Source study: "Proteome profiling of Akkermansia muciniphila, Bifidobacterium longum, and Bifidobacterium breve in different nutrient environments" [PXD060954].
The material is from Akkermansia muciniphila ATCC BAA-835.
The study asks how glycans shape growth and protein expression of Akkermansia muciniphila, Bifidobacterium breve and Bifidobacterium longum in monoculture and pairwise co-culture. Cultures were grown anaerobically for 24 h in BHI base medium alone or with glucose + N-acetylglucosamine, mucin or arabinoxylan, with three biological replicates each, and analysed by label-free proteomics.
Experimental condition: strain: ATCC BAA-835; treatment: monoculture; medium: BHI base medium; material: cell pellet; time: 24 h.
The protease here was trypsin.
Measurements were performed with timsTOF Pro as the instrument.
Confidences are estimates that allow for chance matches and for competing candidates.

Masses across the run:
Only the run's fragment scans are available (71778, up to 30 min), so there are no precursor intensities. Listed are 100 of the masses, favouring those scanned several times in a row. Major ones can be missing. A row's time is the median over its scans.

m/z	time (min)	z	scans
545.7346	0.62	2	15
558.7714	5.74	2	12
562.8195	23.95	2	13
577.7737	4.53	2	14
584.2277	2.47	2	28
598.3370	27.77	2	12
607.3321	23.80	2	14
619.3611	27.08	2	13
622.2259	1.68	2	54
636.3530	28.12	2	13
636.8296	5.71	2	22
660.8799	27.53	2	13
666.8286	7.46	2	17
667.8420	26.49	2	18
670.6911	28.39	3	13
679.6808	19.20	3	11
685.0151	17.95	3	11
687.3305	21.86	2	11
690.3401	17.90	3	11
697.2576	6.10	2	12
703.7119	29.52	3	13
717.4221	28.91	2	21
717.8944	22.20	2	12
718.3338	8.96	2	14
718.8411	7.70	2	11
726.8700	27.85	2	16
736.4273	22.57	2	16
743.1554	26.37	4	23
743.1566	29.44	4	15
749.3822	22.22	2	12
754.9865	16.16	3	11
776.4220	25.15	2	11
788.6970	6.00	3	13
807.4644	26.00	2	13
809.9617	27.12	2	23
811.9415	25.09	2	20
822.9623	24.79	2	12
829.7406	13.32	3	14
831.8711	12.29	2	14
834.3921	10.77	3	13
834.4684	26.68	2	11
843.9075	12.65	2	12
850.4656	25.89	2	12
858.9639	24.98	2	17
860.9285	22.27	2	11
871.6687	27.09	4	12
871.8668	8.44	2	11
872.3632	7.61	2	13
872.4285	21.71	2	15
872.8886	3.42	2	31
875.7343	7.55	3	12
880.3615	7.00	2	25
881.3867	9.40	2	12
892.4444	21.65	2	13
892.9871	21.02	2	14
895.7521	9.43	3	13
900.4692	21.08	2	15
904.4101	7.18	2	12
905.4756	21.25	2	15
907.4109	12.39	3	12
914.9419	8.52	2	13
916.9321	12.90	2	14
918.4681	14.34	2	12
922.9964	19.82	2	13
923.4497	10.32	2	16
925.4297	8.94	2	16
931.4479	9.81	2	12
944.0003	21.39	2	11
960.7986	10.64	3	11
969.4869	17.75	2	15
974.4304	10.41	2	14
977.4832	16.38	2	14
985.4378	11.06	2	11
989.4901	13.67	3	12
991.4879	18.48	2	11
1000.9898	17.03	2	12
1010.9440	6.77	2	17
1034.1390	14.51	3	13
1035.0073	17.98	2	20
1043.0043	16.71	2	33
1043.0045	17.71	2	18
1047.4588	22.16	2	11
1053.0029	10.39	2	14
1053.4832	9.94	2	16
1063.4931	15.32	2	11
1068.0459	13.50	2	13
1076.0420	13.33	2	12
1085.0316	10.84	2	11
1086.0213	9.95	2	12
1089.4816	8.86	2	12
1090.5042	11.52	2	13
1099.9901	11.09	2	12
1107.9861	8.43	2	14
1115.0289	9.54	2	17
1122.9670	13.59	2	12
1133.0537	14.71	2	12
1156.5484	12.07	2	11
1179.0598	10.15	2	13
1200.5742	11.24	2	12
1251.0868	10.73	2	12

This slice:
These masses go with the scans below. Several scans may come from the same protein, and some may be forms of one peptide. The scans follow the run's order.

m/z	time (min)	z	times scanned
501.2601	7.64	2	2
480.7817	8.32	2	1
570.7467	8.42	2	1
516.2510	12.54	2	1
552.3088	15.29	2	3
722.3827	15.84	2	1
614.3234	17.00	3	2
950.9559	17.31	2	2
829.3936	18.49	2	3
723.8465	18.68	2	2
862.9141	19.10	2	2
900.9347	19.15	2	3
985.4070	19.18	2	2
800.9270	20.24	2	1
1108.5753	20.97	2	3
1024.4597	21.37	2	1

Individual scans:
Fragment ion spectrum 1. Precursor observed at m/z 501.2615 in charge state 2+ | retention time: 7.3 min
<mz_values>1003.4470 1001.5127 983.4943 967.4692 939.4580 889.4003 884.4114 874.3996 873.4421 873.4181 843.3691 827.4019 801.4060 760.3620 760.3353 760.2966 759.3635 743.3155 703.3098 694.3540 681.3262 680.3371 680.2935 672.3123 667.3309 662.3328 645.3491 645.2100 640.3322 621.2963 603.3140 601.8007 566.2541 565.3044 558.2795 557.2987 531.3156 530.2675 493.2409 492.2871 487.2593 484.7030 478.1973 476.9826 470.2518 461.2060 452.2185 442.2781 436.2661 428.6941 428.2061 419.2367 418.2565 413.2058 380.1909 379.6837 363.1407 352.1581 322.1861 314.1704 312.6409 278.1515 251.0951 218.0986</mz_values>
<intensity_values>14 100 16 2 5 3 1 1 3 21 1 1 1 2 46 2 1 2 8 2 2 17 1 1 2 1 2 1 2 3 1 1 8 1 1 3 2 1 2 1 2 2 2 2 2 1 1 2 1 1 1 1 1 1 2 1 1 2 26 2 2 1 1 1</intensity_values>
Explained peaks: {"322.1861": "y_2", "352.1581": "y_5++", "418.2565": "b_4-H2O", "419.2367": "b_4-NH3", "428.2061": "y_7-H2O++", "428.6941": "y_7-NH3++", "436.2661": "b_4", "565.3044": "b_5", "566.2541": "y_4", "680.3371": "b_6", "703.3098": "y_5", "743.3155": "y_6-NH3", "760.3353": "y_6", "827.4019": "b_7", "873.4181": "y_7", "1001.5127": "precursor"}
Putative peptide: KLGHEDFR
Estimated confidence: 99%
Alternatives: none
Protein: S-adenosylmethionine-dependent methyltransferase domain-containing protein (Amuc_1977, B2UNS4)

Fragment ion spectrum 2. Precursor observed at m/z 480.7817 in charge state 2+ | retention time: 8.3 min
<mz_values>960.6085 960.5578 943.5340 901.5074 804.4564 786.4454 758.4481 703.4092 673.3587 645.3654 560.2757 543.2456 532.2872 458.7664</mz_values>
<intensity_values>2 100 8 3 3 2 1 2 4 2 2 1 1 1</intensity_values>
Explained peaks: {"543.2456": "b_6-NH3", "560.2757": "b_6", "645.3654": "a_7", "673.3587": "b_7", "703.4092": "y_7", "758.4481": "a_8", "786.4454": "b_8", "804.4564": "y_8", "960.5578": "precursor"}
Putative peptide: RTGSSAILR
Estimated confidence: 75%
Alternatives: TRTNSLIR 15%
Protein: Lipoprotein (Amuc_0360, B2UMZ3), if the peptide is right

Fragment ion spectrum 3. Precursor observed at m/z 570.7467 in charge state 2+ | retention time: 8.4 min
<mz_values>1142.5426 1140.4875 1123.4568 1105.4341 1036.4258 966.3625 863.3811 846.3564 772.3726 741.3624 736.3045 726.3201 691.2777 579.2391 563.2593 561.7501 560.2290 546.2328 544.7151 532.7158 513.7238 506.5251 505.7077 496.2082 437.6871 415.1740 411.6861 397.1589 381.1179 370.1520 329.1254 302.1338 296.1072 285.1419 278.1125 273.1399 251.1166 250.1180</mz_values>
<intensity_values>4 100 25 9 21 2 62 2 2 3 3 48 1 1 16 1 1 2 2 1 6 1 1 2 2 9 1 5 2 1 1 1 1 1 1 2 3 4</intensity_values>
Explained peaks: {"250.1180": "a_2", "278.1125": "b_2", "397.1589": "b_3-H2O", "415.1740": "b_3", "513.7238": "y_7++", "546.2328": "y_4-NH3", "560.2290": "b_4-H2O", "563.2593": "y_4", "726.3201": "y_5", "846.3564": "y_6-NH3", "863.3811": "y_6", "966.3625": "b_7", "1140.4875": "precursor"}
Putative peptide: NYHYC(cam)VER
Estimated confidence: 99%
Alternatives: none
Protein: S-adenosylmethionine-dependent methyltransferase domain-containing protein (Amuc_1977, B2UNS4)

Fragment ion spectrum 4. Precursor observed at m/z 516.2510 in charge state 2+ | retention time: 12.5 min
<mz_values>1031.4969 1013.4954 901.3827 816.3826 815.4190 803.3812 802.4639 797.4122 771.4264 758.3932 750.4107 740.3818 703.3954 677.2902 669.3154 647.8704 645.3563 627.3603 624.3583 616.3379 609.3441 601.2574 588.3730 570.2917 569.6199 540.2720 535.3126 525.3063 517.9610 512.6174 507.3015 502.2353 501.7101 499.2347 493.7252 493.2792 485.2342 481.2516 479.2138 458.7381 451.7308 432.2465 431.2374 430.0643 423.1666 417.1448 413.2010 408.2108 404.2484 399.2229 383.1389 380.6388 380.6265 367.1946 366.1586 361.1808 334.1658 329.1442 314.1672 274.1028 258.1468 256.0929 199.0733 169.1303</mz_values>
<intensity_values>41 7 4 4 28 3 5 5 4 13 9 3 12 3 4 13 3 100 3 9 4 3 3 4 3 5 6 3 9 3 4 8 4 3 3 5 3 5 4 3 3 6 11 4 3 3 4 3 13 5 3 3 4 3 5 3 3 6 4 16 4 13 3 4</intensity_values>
Explained peaks: {"199.0733": "b_2-H2O", "256.0929": "b_3-H2O", "274.1028": "b_3", "408.2108": "y_7++", "431.2374": "y_3", "458.7381": "y_8++", "481.2516": "int(PVFH)", "601.2574": "b_6", "627.3603": "y_5", "758.3932": "y_6", "815.4190": "y_7", "1031.4969": "precursor"}
Putative peptide: DTGMPVFHK
Estimated confidence: 99%
Alternatives: none
Protein: S-adenosylmethionine-dependent methyltransferase domain-containing protein (Amuc_1977, B2UNS4)

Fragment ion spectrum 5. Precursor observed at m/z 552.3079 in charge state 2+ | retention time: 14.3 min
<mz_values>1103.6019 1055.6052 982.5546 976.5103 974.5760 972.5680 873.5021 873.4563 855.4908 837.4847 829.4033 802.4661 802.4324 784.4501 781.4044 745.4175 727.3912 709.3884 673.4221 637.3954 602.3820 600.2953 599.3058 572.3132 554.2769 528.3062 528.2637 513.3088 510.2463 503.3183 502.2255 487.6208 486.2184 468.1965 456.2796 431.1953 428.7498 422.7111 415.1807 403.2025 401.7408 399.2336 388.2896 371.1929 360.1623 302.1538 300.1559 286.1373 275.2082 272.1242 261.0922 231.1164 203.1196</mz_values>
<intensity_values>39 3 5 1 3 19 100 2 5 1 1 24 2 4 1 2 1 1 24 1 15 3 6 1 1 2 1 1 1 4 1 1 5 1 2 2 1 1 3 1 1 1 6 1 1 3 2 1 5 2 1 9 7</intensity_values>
Explained peaks: none
Putative peptide: unassigned

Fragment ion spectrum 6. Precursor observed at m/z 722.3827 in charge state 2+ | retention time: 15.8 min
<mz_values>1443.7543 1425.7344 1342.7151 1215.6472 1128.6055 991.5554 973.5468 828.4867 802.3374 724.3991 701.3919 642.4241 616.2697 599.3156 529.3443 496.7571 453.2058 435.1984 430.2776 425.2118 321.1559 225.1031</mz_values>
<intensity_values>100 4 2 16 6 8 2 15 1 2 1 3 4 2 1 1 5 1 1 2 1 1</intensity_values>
Explained peaks: {"425.2118": "a_4", "430.2776": "y_4", "435.1984": "b_4-H2O", "453.2058": "b_4", "529.3443": "y_5", "599.3156": "y_11-H2O++", "616.2697": "b_5", "642.4241": "y_6", "802.3374": "b_7", "828.4867": "y_8", "973.5468": "y_9-H2O", "991.5554": "y_9", "1128.6055": "y_10", "1215.6472": "y_11", "1443.7543": "precursor"}
Putative peptide: VESHYGELVALAR
Estimated confidence: 99%
Alternatives: none
Protein: S-adenosylmethionine-dependent methyltransferase domain-containing protein (Amuc_1977, B2UNS4)

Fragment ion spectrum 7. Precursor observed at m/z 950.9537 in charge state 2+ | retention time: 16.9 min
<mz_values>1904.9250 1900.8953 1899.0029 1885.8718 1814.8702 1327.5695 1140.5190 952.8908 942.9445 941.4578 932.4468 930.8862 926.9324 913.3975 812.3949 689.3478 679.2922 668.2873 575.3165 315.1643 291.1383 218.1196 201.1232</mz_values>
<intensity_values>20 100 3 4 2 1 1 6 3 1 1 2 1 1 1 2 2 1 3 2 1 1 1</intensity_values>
Explained peaks: {"315.1643": "b_3", "575.3165": "b_5", "679.2922": "y_6", "913.3975": "y_8", "1140.5190": "y_10", "1900.8953": "precursor"}
Putative peptide: DKAFIDANISFSSSNER
Estimated confidence: 90%
Alternatives: none
Protein: Lipoprotein (Amuc_0360, B2UMZ3)

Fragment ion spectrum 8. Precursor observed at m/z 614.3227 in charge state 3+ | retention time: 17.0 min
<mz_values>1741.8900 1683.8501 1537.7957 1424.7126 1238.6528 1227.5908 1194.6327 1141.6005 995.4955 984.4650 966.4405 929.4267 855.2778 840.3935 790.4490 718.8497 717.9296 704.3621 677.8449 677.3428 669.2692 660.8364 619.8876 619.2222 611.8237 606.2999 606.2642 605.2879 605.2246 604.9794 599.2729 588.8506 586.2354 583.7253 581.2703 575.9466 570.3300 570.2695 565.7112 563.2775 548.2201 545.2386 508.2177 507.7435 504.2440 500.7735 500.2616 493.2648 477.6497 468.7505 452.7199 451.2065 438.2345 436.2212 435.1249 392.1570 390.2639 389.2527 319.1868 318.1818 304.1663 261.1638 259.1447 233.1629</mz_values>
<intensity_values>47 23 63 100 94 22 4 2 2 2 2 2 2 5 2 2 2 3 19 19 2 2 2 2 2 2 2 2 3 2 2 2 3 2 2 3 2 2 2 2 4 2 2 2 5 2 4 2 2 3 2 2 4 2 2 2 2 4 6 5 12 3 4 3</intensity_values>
Explained peaks: none
Putative peptide: none found

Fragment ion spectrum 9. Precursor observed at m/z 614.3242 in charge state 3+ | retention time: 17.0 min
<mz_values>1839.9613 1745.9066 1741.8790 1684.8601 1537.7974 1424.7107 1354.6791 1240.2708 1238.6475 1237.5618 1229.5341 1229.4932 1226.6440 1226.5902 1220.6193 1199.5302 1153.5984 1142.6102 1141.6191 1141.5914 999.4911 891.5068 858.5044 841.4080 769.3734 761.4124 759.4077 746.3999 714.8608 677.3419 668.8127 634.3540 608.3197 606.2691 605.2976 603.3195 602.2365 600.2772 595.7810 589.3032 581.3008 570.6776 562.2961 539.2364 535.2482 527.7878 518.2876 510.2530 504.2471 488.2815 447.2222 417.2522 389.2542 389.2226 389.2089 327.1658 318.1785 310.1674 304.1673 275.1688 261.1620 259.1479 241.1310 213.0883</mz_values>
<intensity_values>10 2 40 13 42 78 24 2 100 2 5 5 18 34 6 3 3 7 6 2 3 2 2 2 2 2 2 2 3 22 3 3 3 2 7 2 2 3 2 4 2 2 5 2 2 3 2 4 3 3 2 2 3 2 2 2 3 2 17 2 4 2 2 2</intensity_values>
Explained peaks: none
Putative peptide: no peptide assigned

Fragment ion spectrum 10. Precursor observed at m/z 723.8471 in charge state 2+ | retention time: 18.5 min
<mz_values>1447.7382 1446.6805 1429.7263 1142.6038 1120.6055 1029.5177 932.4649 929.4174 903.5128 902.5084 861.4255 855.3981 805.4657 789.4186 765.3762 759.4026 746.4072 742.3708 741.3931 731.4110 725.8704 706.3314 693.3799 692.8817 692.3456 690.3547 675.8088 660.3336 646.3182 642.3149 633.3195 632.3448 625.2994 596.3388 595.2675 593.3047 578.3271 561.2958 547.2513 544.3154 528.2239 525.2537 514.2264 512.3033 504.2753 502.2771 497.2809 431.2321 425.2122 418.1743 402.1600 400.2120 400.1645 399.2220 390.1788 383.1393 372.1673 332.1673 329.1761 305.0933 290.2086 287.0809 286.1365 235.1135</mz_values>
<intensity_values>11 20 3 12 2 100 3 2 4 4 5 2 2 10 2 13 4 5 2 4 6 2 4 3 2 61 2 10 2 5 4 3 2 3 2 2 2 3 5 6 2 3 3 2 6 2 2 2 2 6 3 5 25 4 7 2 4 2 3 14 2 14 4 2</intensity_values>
Explained peaks: {"287.0809": "b_3-H2O", "305.0933": "b_3", "390.1788": "a_4", "400.1645": "b_4-H2O", "418.1743": "b_4", "504.2753": "y_4", "633.3195": "y_5", "746.4072": "y_6", "861.4255": "y_7", "932.4649": "y_8", "1029.5177": "y_9", "1142.6038": "y_10", "1446.6805": "precursor"}
Putative peptide: GC(cam)SIPADLESELR
Estimated confidence: 99%
Alternatives: none
Protein: S-adenosylmethionine-dependent methyltransferase domain-containing protein (Amuc_1977, B2UNS4)
Apparently also in the isolation window: AVDIISSTLAEGDR (2+, m/z 723.87): b_3 286.1365, b_4 399.2220, b_5 512.3033, y_6 660.3336

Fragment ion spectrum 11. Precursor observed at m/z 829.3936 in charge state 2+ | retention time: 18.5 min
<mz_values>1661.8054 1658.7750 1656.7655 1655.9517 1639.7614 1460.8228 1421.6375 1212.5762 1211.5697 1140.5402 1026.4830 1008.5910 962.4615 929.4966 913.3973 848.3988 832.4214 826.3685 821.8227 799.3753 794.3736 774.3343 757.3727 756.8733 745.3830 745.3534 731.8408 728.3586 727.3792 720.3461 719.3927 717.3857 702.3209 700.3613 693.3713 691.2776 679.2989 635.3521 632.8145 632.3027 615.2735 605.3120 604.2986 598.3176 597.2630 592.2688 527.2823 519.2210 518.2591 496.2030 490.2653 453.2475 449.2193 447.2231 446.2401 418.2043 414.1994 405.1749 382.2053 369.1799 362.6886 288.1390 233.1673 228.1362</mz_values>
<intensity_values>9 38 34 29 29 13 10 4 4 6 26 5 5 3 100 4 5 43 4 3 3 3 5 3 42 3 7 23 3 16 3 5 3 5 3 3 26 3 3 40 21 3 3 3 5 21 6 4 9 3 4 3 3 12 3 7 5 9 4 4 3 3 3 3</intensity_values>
Compared with scan 7, this peptide measures about 243.12 Da lighter. Recurring here: that scan's y_6, y_8 and y_10.
Explained peaks: {"228.1362": "int(NI)", "405.1749": "y_7-NH3++", "414.1994": "int(IDAN)", "418.2043": "y_3", "447.2231": "b_4", "490.2653": "a_5", "518.2591": "b_5", "592.2688": "y_5", "615.2735": "b_6-NH3", "632.3027": "b_6", "679.2989": "y_6", "720.3461": "y_13++", "727.3792": "b_7-H2O", "728.3586": "b_7-NH3", "745.3830": "b_7", "826.3685": "y_7", "832.4214": "b_8", "913.3973": "y_8", "962.4615": "b_9-NH3", "1026.4830": "y_9", "1140.5402": "y_10", "1211.5697": "y_11", "1212.5762": "y_11 M+1"}
Putative peptide: AFIDANISFSSSNER
Estimated confidence: 99%
Alternatives: none
Protein: Lipoprotein (Amuc_0360, B2UMZ3)

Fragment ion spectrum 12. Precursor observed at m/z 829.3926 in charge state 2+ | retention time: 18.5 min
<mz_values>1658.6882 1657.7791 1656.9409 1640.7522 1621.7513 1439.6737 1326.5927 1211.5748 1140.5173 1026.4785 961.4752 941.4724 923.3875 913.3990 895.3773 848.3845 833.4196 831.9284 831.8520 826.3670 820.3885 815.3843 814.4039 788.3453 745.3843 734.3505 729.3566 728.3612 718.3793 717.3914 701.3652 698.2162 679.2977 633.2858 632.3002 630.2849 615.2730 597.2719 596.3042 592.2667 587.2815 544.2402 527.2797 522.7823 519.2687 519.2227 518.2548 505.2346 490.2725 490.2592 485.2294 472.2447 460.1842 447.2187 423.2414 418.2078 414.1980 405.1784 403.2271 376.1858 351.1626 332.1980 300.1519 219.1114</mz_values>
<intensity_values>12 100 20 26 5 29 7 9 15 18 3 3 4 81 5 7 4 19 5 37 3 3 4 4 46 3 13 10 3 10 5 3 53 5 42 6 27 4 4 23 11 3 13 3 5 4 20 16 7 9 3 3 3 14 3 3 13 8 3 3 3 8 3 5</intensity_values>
Same precursor as scan 11 and at about the same time. The peaks in common include that scan's y_3, y_5, y_6, y_7, y_8, y_9, y_10 and y_11.
Explained peaks: {"219.1114": "b_2", "300.1519": "int(IDA)", "332.1980": "b_3", "376.1858": "int(FID)", "405.1784": "y_7-NH3++", "414.1980": "int(IDAN)", "418.2078": "y_3", "447.2187": "b_4", "505.2346": "y_4", "518.2548": "b_5", "592.2667": "y_5", "597.2719": "y_11-H2O++", "615.2730": "b_6-NH3", "632.3002": "b_6", "679.2977": "y_6", "717.3914": "a_7", "728.3612": "b_7-NH3", "745.3843": "b_7", "814.4039": "b_8-H2O", "815.3843": "b_8-NH3", "820.3885": "precursor-H2O++", "826.3670": "y_7", "895.3773": "y_8-H2O", "913.3990": "y_8", "961.4752": "b_9-H2O", "1026.4785": "y_9", "1140.5173": "y_10", "1211.5748": "y_11", "1326.5927": "y_12", "1439.6737": "y_13", "1657.7791": "precursor"}
Putative peptide: AFIDANISFSSSNER
Estimated confidence: 99%
Alternatives: none
Protein: Lipoprotein (Amuc_0360, B2UMZ3)

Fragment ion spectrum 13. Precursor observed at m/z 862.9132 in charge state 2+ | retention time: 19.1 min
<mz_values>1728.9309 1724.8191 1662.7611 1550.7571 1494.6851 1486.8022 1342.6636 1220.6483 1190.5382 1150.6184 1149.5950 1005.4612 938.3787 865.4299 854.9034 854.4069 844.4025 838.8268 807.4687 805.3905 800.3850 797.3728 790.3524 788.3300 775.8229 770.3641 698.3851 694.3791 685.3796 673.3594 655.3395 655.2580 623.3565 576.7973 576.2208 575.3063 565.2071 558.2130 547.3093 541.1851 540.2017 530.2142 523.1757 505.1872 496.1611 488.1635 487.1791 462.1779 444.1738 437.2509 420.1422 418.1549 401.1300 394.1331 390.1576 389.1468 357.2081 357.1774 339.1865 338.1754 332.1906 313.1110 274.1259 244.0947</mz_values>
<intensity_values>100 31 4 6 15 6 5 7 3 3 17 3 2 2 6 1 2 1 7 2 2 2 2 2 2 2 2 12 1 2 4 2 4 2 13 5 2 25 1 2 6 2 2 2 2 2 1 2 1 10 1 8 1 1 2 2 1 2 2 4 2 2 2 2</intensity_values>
Explained peaks: {"390.1576": "a_4", "401.1300": "b_4-NH3", "418.1549": "b_4", "437.2509": "y_3", "487.1791": "b_5-H2O", "488.1635": "b_5-NH3", "505.1872": "b_5", "558.2130": "b_6-H2O", "575.3063": "y_10++", "576.2208": "b_6", "623.3565": "y_5", "655.2580": "b_7-H2O", "694.3791": "y_6", "807.4687": "y_7", "854.4069": "precursor-NH3++", "1149.5950": "y_10", "1220.6483": "y_11", "1550.7571": "y_14", "1724.8191": "precursor"}
Putative peptide: SSNESAPMNIASVVYR
Estimated confidence: 99%
Alternatives: none
Protein: Lipoprotein (Amuc_0360, B2UMZ3)

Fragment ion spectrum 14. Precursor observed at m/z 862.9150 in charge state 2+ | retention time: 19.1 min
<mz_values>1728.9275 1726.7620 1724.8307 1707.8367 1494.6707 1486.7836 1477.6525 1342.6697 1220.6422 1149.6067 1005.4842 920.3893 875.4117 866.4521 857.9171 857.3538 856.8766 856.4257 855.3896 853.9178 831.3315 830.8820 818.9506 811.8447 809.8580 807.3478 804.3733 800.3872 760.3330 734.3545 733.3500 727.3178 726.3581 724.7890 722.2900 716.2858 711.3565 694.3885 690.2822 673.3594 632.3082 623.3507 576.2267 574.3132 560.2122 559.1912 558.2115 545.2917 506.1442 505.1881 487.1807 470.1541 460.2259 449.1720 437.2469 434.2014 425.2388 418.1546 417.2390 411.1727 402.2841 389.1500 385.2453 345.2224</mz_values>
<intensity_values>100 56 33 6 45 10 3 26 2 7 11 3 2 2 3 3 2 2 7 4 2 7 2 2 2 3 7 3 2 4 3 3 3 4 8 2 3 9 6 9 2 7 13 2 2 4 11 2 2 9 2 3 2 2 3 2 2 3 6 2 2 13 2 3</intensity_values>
Same precursor as scan 13 and at about the same time. Recurring here: that scan's b_4, b_5, b_6, y_3, y_5, y_6, y_10 and y_11.
Explained peaks: {"418.1546": "b_4", "437.2469": "y_3", "487.1807": "b_5-H2O", "505.1881": "b_5", "558.2115": "b_6-H2O", "576.2267": "b_6", "623.3507": "y_5", "694.3885": "y_6", "853.9178": "precursor-H2O++", "1149.6067": "y_10", "1220.6422": "y_11", "1724.8307": "precursor"}
Putative peptide: SSNESAPMNIASVVYR
Estimated confidence: 90%
Alternatives: none
Protein: Lipoprotein (Amuc_0360, B2UMZ3)

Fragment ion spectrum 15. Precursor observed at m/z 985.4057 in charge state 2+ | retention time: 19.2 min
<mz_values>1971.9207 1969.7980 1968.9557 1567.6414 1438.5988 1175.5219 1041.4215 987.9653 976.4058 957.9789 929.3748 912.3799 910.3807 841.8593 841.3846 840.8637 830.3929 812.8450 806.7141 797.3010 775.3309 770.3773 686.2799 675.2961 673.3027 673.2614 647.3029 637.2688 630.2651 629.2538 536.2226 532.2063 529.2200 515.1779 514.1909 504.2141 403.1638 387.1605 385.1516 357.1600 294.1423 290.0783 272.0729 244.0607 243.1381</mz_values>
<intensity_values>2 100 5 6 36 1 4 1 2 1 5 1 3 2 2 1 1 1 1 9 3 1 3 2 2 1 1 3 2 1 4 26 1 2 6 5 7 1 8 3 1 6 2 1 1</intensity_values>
Explained peaks: {"272.0729": "b_2-H2O", "290.0783": "b_2", "385.1516": "b_3-H2O", "403.1638": "b_3", "514.1909": "b_4-H2O", "529.2200": "int(PGGWM)", "532.2063": "b_4", "536.2226": "y_4", "629.2538": "b_5", "637.2688": "y_5", "686.2799": "b_6", "797.3010": "y_6", "840.8637": "y_14++", "910.3807": "y_7", "929.3748": "b_8", "976.4058": "precursor-H2O++", "1041.4215": "y_8", "1438.5988": "y_12", "1567.6414": "y_13", "1969.7980": "precursor"}
Putative peptide: EC(cam)LEPGGWMLC(cam)TSNC(cam)R
Estimated confidence: 99%
Alternatives: none
Protein: S-adenosylmethionine-dependent methyltransferase domain-containing protein (Amuc_1977, B2UNS4)

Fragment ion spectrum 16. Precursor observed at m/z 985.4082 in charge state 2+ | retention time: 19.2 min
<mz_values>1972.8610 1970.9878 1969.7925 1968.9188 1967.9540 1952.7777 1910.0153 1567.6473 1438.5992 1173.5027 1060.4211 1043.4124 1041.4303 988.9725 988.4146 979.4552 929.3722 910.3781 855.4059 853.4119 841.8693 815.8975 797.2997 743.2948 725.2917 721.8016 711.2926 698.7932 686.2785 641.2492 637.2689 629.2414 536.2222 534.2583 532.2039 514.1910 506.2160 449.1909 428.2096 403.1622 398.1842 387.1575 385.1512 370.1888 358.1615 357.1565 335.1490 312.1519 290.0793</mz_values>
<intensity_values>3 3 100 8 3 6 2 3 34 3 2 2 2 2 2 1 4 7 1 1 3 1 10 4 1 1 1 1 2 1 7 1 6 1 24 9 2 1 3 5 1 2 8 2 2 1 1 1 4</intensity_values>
Same precursor as scan 15 and at about the same time. Shared peaks include scan 15's b_8, y_4, y_5, y_6, y_7, y_8, y_12 and y_13.
Explained peaks: {"290.0793": "b_2", "335.1490": "y_2", "385.1512": "b_3-H2O", "403.1622": "b_3", "449.1909": "y_3", "514.1910": "b_4-H2O", "532.2039": "b_4", "536.2222": "y_4", "637.2689": "y_5", "686.2785": "b_6", "711.2926": "y_12-NH3++", "725.2917": "b_7-H2O", "743.2948": "b_7", "797.2997": "y_6", "910.3781": "y_7", "929.3722": "b_8", "1041.4303": "y_8", "1060.4211": "b_9", "1173.5027": "b_10", "1438.5992": "y_12", "1567.6473": "y_13", "1969.7925": "precursor"}
Putative peptide: EC(cam)LEPGGWMLC(cam)TSNC(cam)R
Estimated confidence: 90%
Alternatives: none
Protein: S-adenosylmethionine-dependent methyltransferase domain-containing protein (Amuc_1977, B2UNS4)

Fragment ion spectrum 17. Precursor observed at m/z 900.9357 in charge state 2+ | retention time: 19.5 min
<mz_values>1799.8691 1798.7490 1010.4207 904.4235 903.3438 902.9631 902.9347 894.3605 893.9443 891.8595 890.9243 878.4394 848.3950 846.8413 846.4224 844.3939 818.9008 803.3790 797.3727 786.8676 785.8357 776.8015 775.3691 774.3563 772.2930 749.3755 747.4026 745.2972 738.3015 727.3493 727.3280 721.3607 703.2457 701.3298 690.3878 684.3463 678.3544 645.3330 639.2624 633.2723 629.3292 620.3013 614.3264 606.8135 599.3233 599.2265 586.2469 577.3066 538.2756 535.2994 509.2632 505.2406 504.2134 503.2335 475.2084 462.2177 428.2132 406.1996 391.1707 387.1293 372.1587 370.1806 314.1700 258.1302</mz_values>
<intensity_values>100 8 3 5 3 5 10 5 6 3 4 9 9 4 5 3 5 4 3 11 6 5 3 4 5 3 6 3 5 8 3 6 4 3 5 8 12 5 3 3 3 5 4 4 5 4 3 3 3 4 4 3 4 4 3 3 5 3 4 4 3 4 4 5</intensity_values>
Explained peaks: {"678.3544": "y_5", "721.3607": "y_13++", "738.3015": "b_7", "786.8676": "y_14++", "844.3939": "y_15++", "1010.4207": "b_10"}
Putative peptide: IDMSAGYSQGIFLDQR
Estimated confidence: 55%
Alternatives: none
Protein: S-adenosylmethionine-dependent methyltransferase domain-containing protein (Amuc_1977, B2UNS4), if the peptide is right

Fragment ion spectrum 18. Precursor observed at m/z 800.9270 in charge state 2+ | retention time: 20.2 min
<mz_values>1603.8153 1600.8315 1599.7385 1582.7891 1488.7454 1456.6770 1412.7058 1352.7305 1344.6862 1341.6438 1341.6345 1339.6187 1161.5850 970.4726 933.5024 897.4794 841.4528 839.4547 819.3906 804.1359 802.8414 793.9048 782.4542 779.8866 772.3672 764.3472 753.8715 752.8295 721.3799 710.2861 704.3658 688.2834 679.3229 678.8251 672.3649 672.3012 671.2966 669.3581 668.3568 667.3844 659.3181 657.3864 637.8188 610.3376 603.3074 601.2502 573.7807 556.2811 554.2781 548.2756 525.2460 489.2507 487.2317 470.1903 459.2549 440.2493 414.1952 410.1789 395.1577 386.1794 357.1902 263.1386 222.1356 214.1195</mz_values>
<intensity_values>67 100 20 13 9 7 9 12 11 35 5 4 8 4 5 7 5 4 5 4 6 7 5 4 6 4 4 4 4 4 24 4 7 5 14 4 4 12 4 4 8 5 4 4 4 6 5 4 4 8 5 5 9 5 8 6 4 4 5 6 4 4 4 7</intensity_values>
Explained peaks: {"386.1794": "b_3", "556.2811": "b_5", "668.3568": "y_12-NH3++", "669.3581": "b_6", "704.3658": "y_6", "782.4542": "b_7", "819.3906": "y_7", "897.4794": "b_8", "1352.7305": "y_12", "1600.8315": "precursor"}
Putative peptide: TFHGIILDPPTFSR
Estimated confidence: 90%
Alternatives: none
Protein: S-adenosylmethionine-dependent methyltransferase domain-containing protein (Amuc_1977, B2UNS4)

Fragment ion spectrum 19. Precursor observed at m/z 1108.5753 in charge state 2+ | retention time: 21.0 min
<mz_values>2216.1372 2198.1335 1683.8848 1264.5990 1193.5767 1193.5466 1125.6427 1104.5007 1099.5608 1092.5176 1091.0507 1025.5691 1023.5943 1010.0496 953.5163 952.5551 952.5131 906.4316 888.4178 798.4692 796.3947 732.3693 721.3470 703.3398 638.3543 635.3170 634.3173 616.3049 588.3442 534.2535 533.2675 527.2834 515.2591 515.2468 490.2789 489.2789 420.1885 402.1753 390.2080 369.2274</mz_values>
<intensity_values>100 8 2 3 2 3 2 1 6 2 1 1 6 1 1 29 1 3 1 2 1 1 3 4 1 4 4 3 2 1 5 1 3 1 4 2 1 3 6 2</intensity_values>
Explained peaks: {"390.2080": "y_3", "402.1753": "b_4-H2O", "420.1885": "b_4", "489.2789": "y_4", "515.2591": "b_5-H2O", "533.2675": "b_5", "588.3442": "y_5", "616.3049": "b_6-H2O", "634.3173": "b_6", "703.3398": "b_7-H2O", "721.3470": "b_7", "798.4692": "y_7", "888.4178": "b_9-H2O", "906.4316": "b_9", "952.5551": "y_9", "1023.5943": "y_10", "1092.5176": "b_10", "1099.5608": "precursor-H2O++", "1193.5466": "b_11", "1264.5990": "b_12", "1683.8848": "y_16", "2216.1372": "precursor"}
Putative peptide: GNFTITSGQWTAPGPIVVTNR
Estimated confidence: 99%
Alternatives: none
Protein: Lipoprotein (Amuc_0360, B2UMZ3)

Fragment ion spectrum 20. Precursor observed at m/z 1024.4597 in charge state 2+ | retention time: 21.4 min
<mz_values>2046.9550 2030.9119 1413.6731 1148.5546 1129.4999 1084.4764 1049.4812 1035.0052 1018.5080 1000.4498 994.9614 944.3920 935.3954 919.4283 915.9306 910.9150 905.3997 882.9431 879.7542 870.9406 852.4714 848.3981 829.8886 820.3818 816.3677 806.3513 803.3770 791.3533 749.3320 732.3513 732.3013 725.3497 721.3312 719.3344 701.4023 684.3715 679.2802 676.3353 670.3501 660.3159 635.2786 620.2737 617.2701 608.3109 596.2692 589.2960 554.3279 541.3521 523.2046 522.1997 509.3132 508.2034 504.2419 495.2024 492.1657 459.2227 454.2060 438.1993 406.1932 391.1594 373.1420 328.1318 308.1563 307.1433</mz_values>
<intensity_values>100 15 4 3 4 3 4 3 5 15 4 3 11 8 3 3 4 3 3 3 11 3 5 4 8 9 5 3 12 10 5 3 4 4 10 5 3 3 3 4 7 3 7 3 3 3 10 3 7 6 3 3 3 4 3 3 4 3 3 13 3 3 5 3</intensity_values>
Explained peaks: {"307.1433": "y_2", "391.1594": "b_3", "454.2060": "y_3", "522.1997": "b_4", "617.2701": "y_4", "635.2786": "b_5", "721.3312": "a_6", "732.3013": "b_6-NH3", "749.3320": "b_6", "806.3513": "b_7", "816.3677": "y_6", "820.3818": "y_14-H2O++", "919.4283": "b_8", "1000.4498": "y_8", "1129.4999": "y_9", "1413.6731": "y_12"}
Putative peptide: ENFMLNGIEPSAQYFC(cam)K
Estimated confidence: 99%
Alternatives: none
Protein: S-adenosylmethionine-dependent methyltransferase domain-containing protein (Amuc_1977, B2UNS4)

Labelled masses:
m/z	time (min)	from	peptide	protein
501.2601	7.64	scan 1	KLGHEDFR	S-adenosylmethionine-dependent methyltransferase domain-containing protein (B2UNS4)
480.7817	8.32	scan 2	RTGSSAILR (uncertain)	Lipoprotein (B2UMZ3), if the peptide is right
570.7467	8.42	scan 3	NYHYC(cam)VER	S-adenosylmethionine-dependent methyltransferase domain-containing protein (B2UNS4)
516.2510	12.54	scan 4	DTGMPVFHK	S-adenosylmethionine-dependent methyltransferase domain-containing protein (B2UNS4)
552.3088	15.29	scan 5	unknown	-
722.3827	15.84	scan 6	VESHYGELVALAR	S-adenosylmethionine-dependent methyltransferase domain-containing protein (B2UNS4)
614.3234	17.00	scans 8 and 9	unknown	-
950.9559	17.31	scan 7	DKAFIDANISFSSSNER	Lipoprotein (B2UMZ3)
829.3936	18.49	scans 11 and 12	AFIDANISFSSSNER	Lipoprotein (B2UMZ3)
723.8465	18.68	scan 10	GC(cam)SIPADLESELR	S-adenosylmethionine-dependent methyltransferase domain-containing protein (B2UNS4)
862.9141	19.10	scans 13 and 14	SSNESAPMNIASVVYR	Lipoprotein (B2UMZ3)
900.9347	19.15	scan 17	IDMSAGYSQGIFLDQR (uncertain)	S-adenosylmethionine-dependent methyltransferase domain-containing protein (B2UNS4), if the peptide is right
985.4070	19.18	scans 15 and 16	EC(cam)LEPGGWMLC(cam)TSNC(cam)R	S-adenosylmethionine-dependent methyltransferase domain-containing protein (B2UNS4)
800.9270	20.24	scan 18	TFHGIILDPPTFSR	S-adenosylmethionine-dependent methyltransferase domain-containing protein (B2UNS4)
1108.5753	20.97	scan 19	GNFTITSGQWTAPGPIVVTNR	Lipoprotein (B2UMZ3)
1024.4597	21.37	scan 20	ENFMLNGIEPSAQYFC(cam)K	S-adenosylmethionine-dependent methyltransferase domain-containing protein (B2UNS4)

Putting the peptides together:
- Scans 1, 3, 4, 6, 10, 15, 16, 18 and 20: 8 peptides of S-adenosylmethionine-dependent methyltransferase domain-containing protein (Amuc_1977, B2UNS4). These scans cover residues 4-11, 51-72, 172-188, 204-217 and 226-262 of its 297 residues. Scan 17 may belong here too.
- Scans 7, 11, 12, 13, 14 and 19: 4 peptides of Lipoprotein (Amuc_0360, B2UMZ3). These scans cover residues 81-96 and 106-143 of its 184 residues. Scan 2 may belong here too.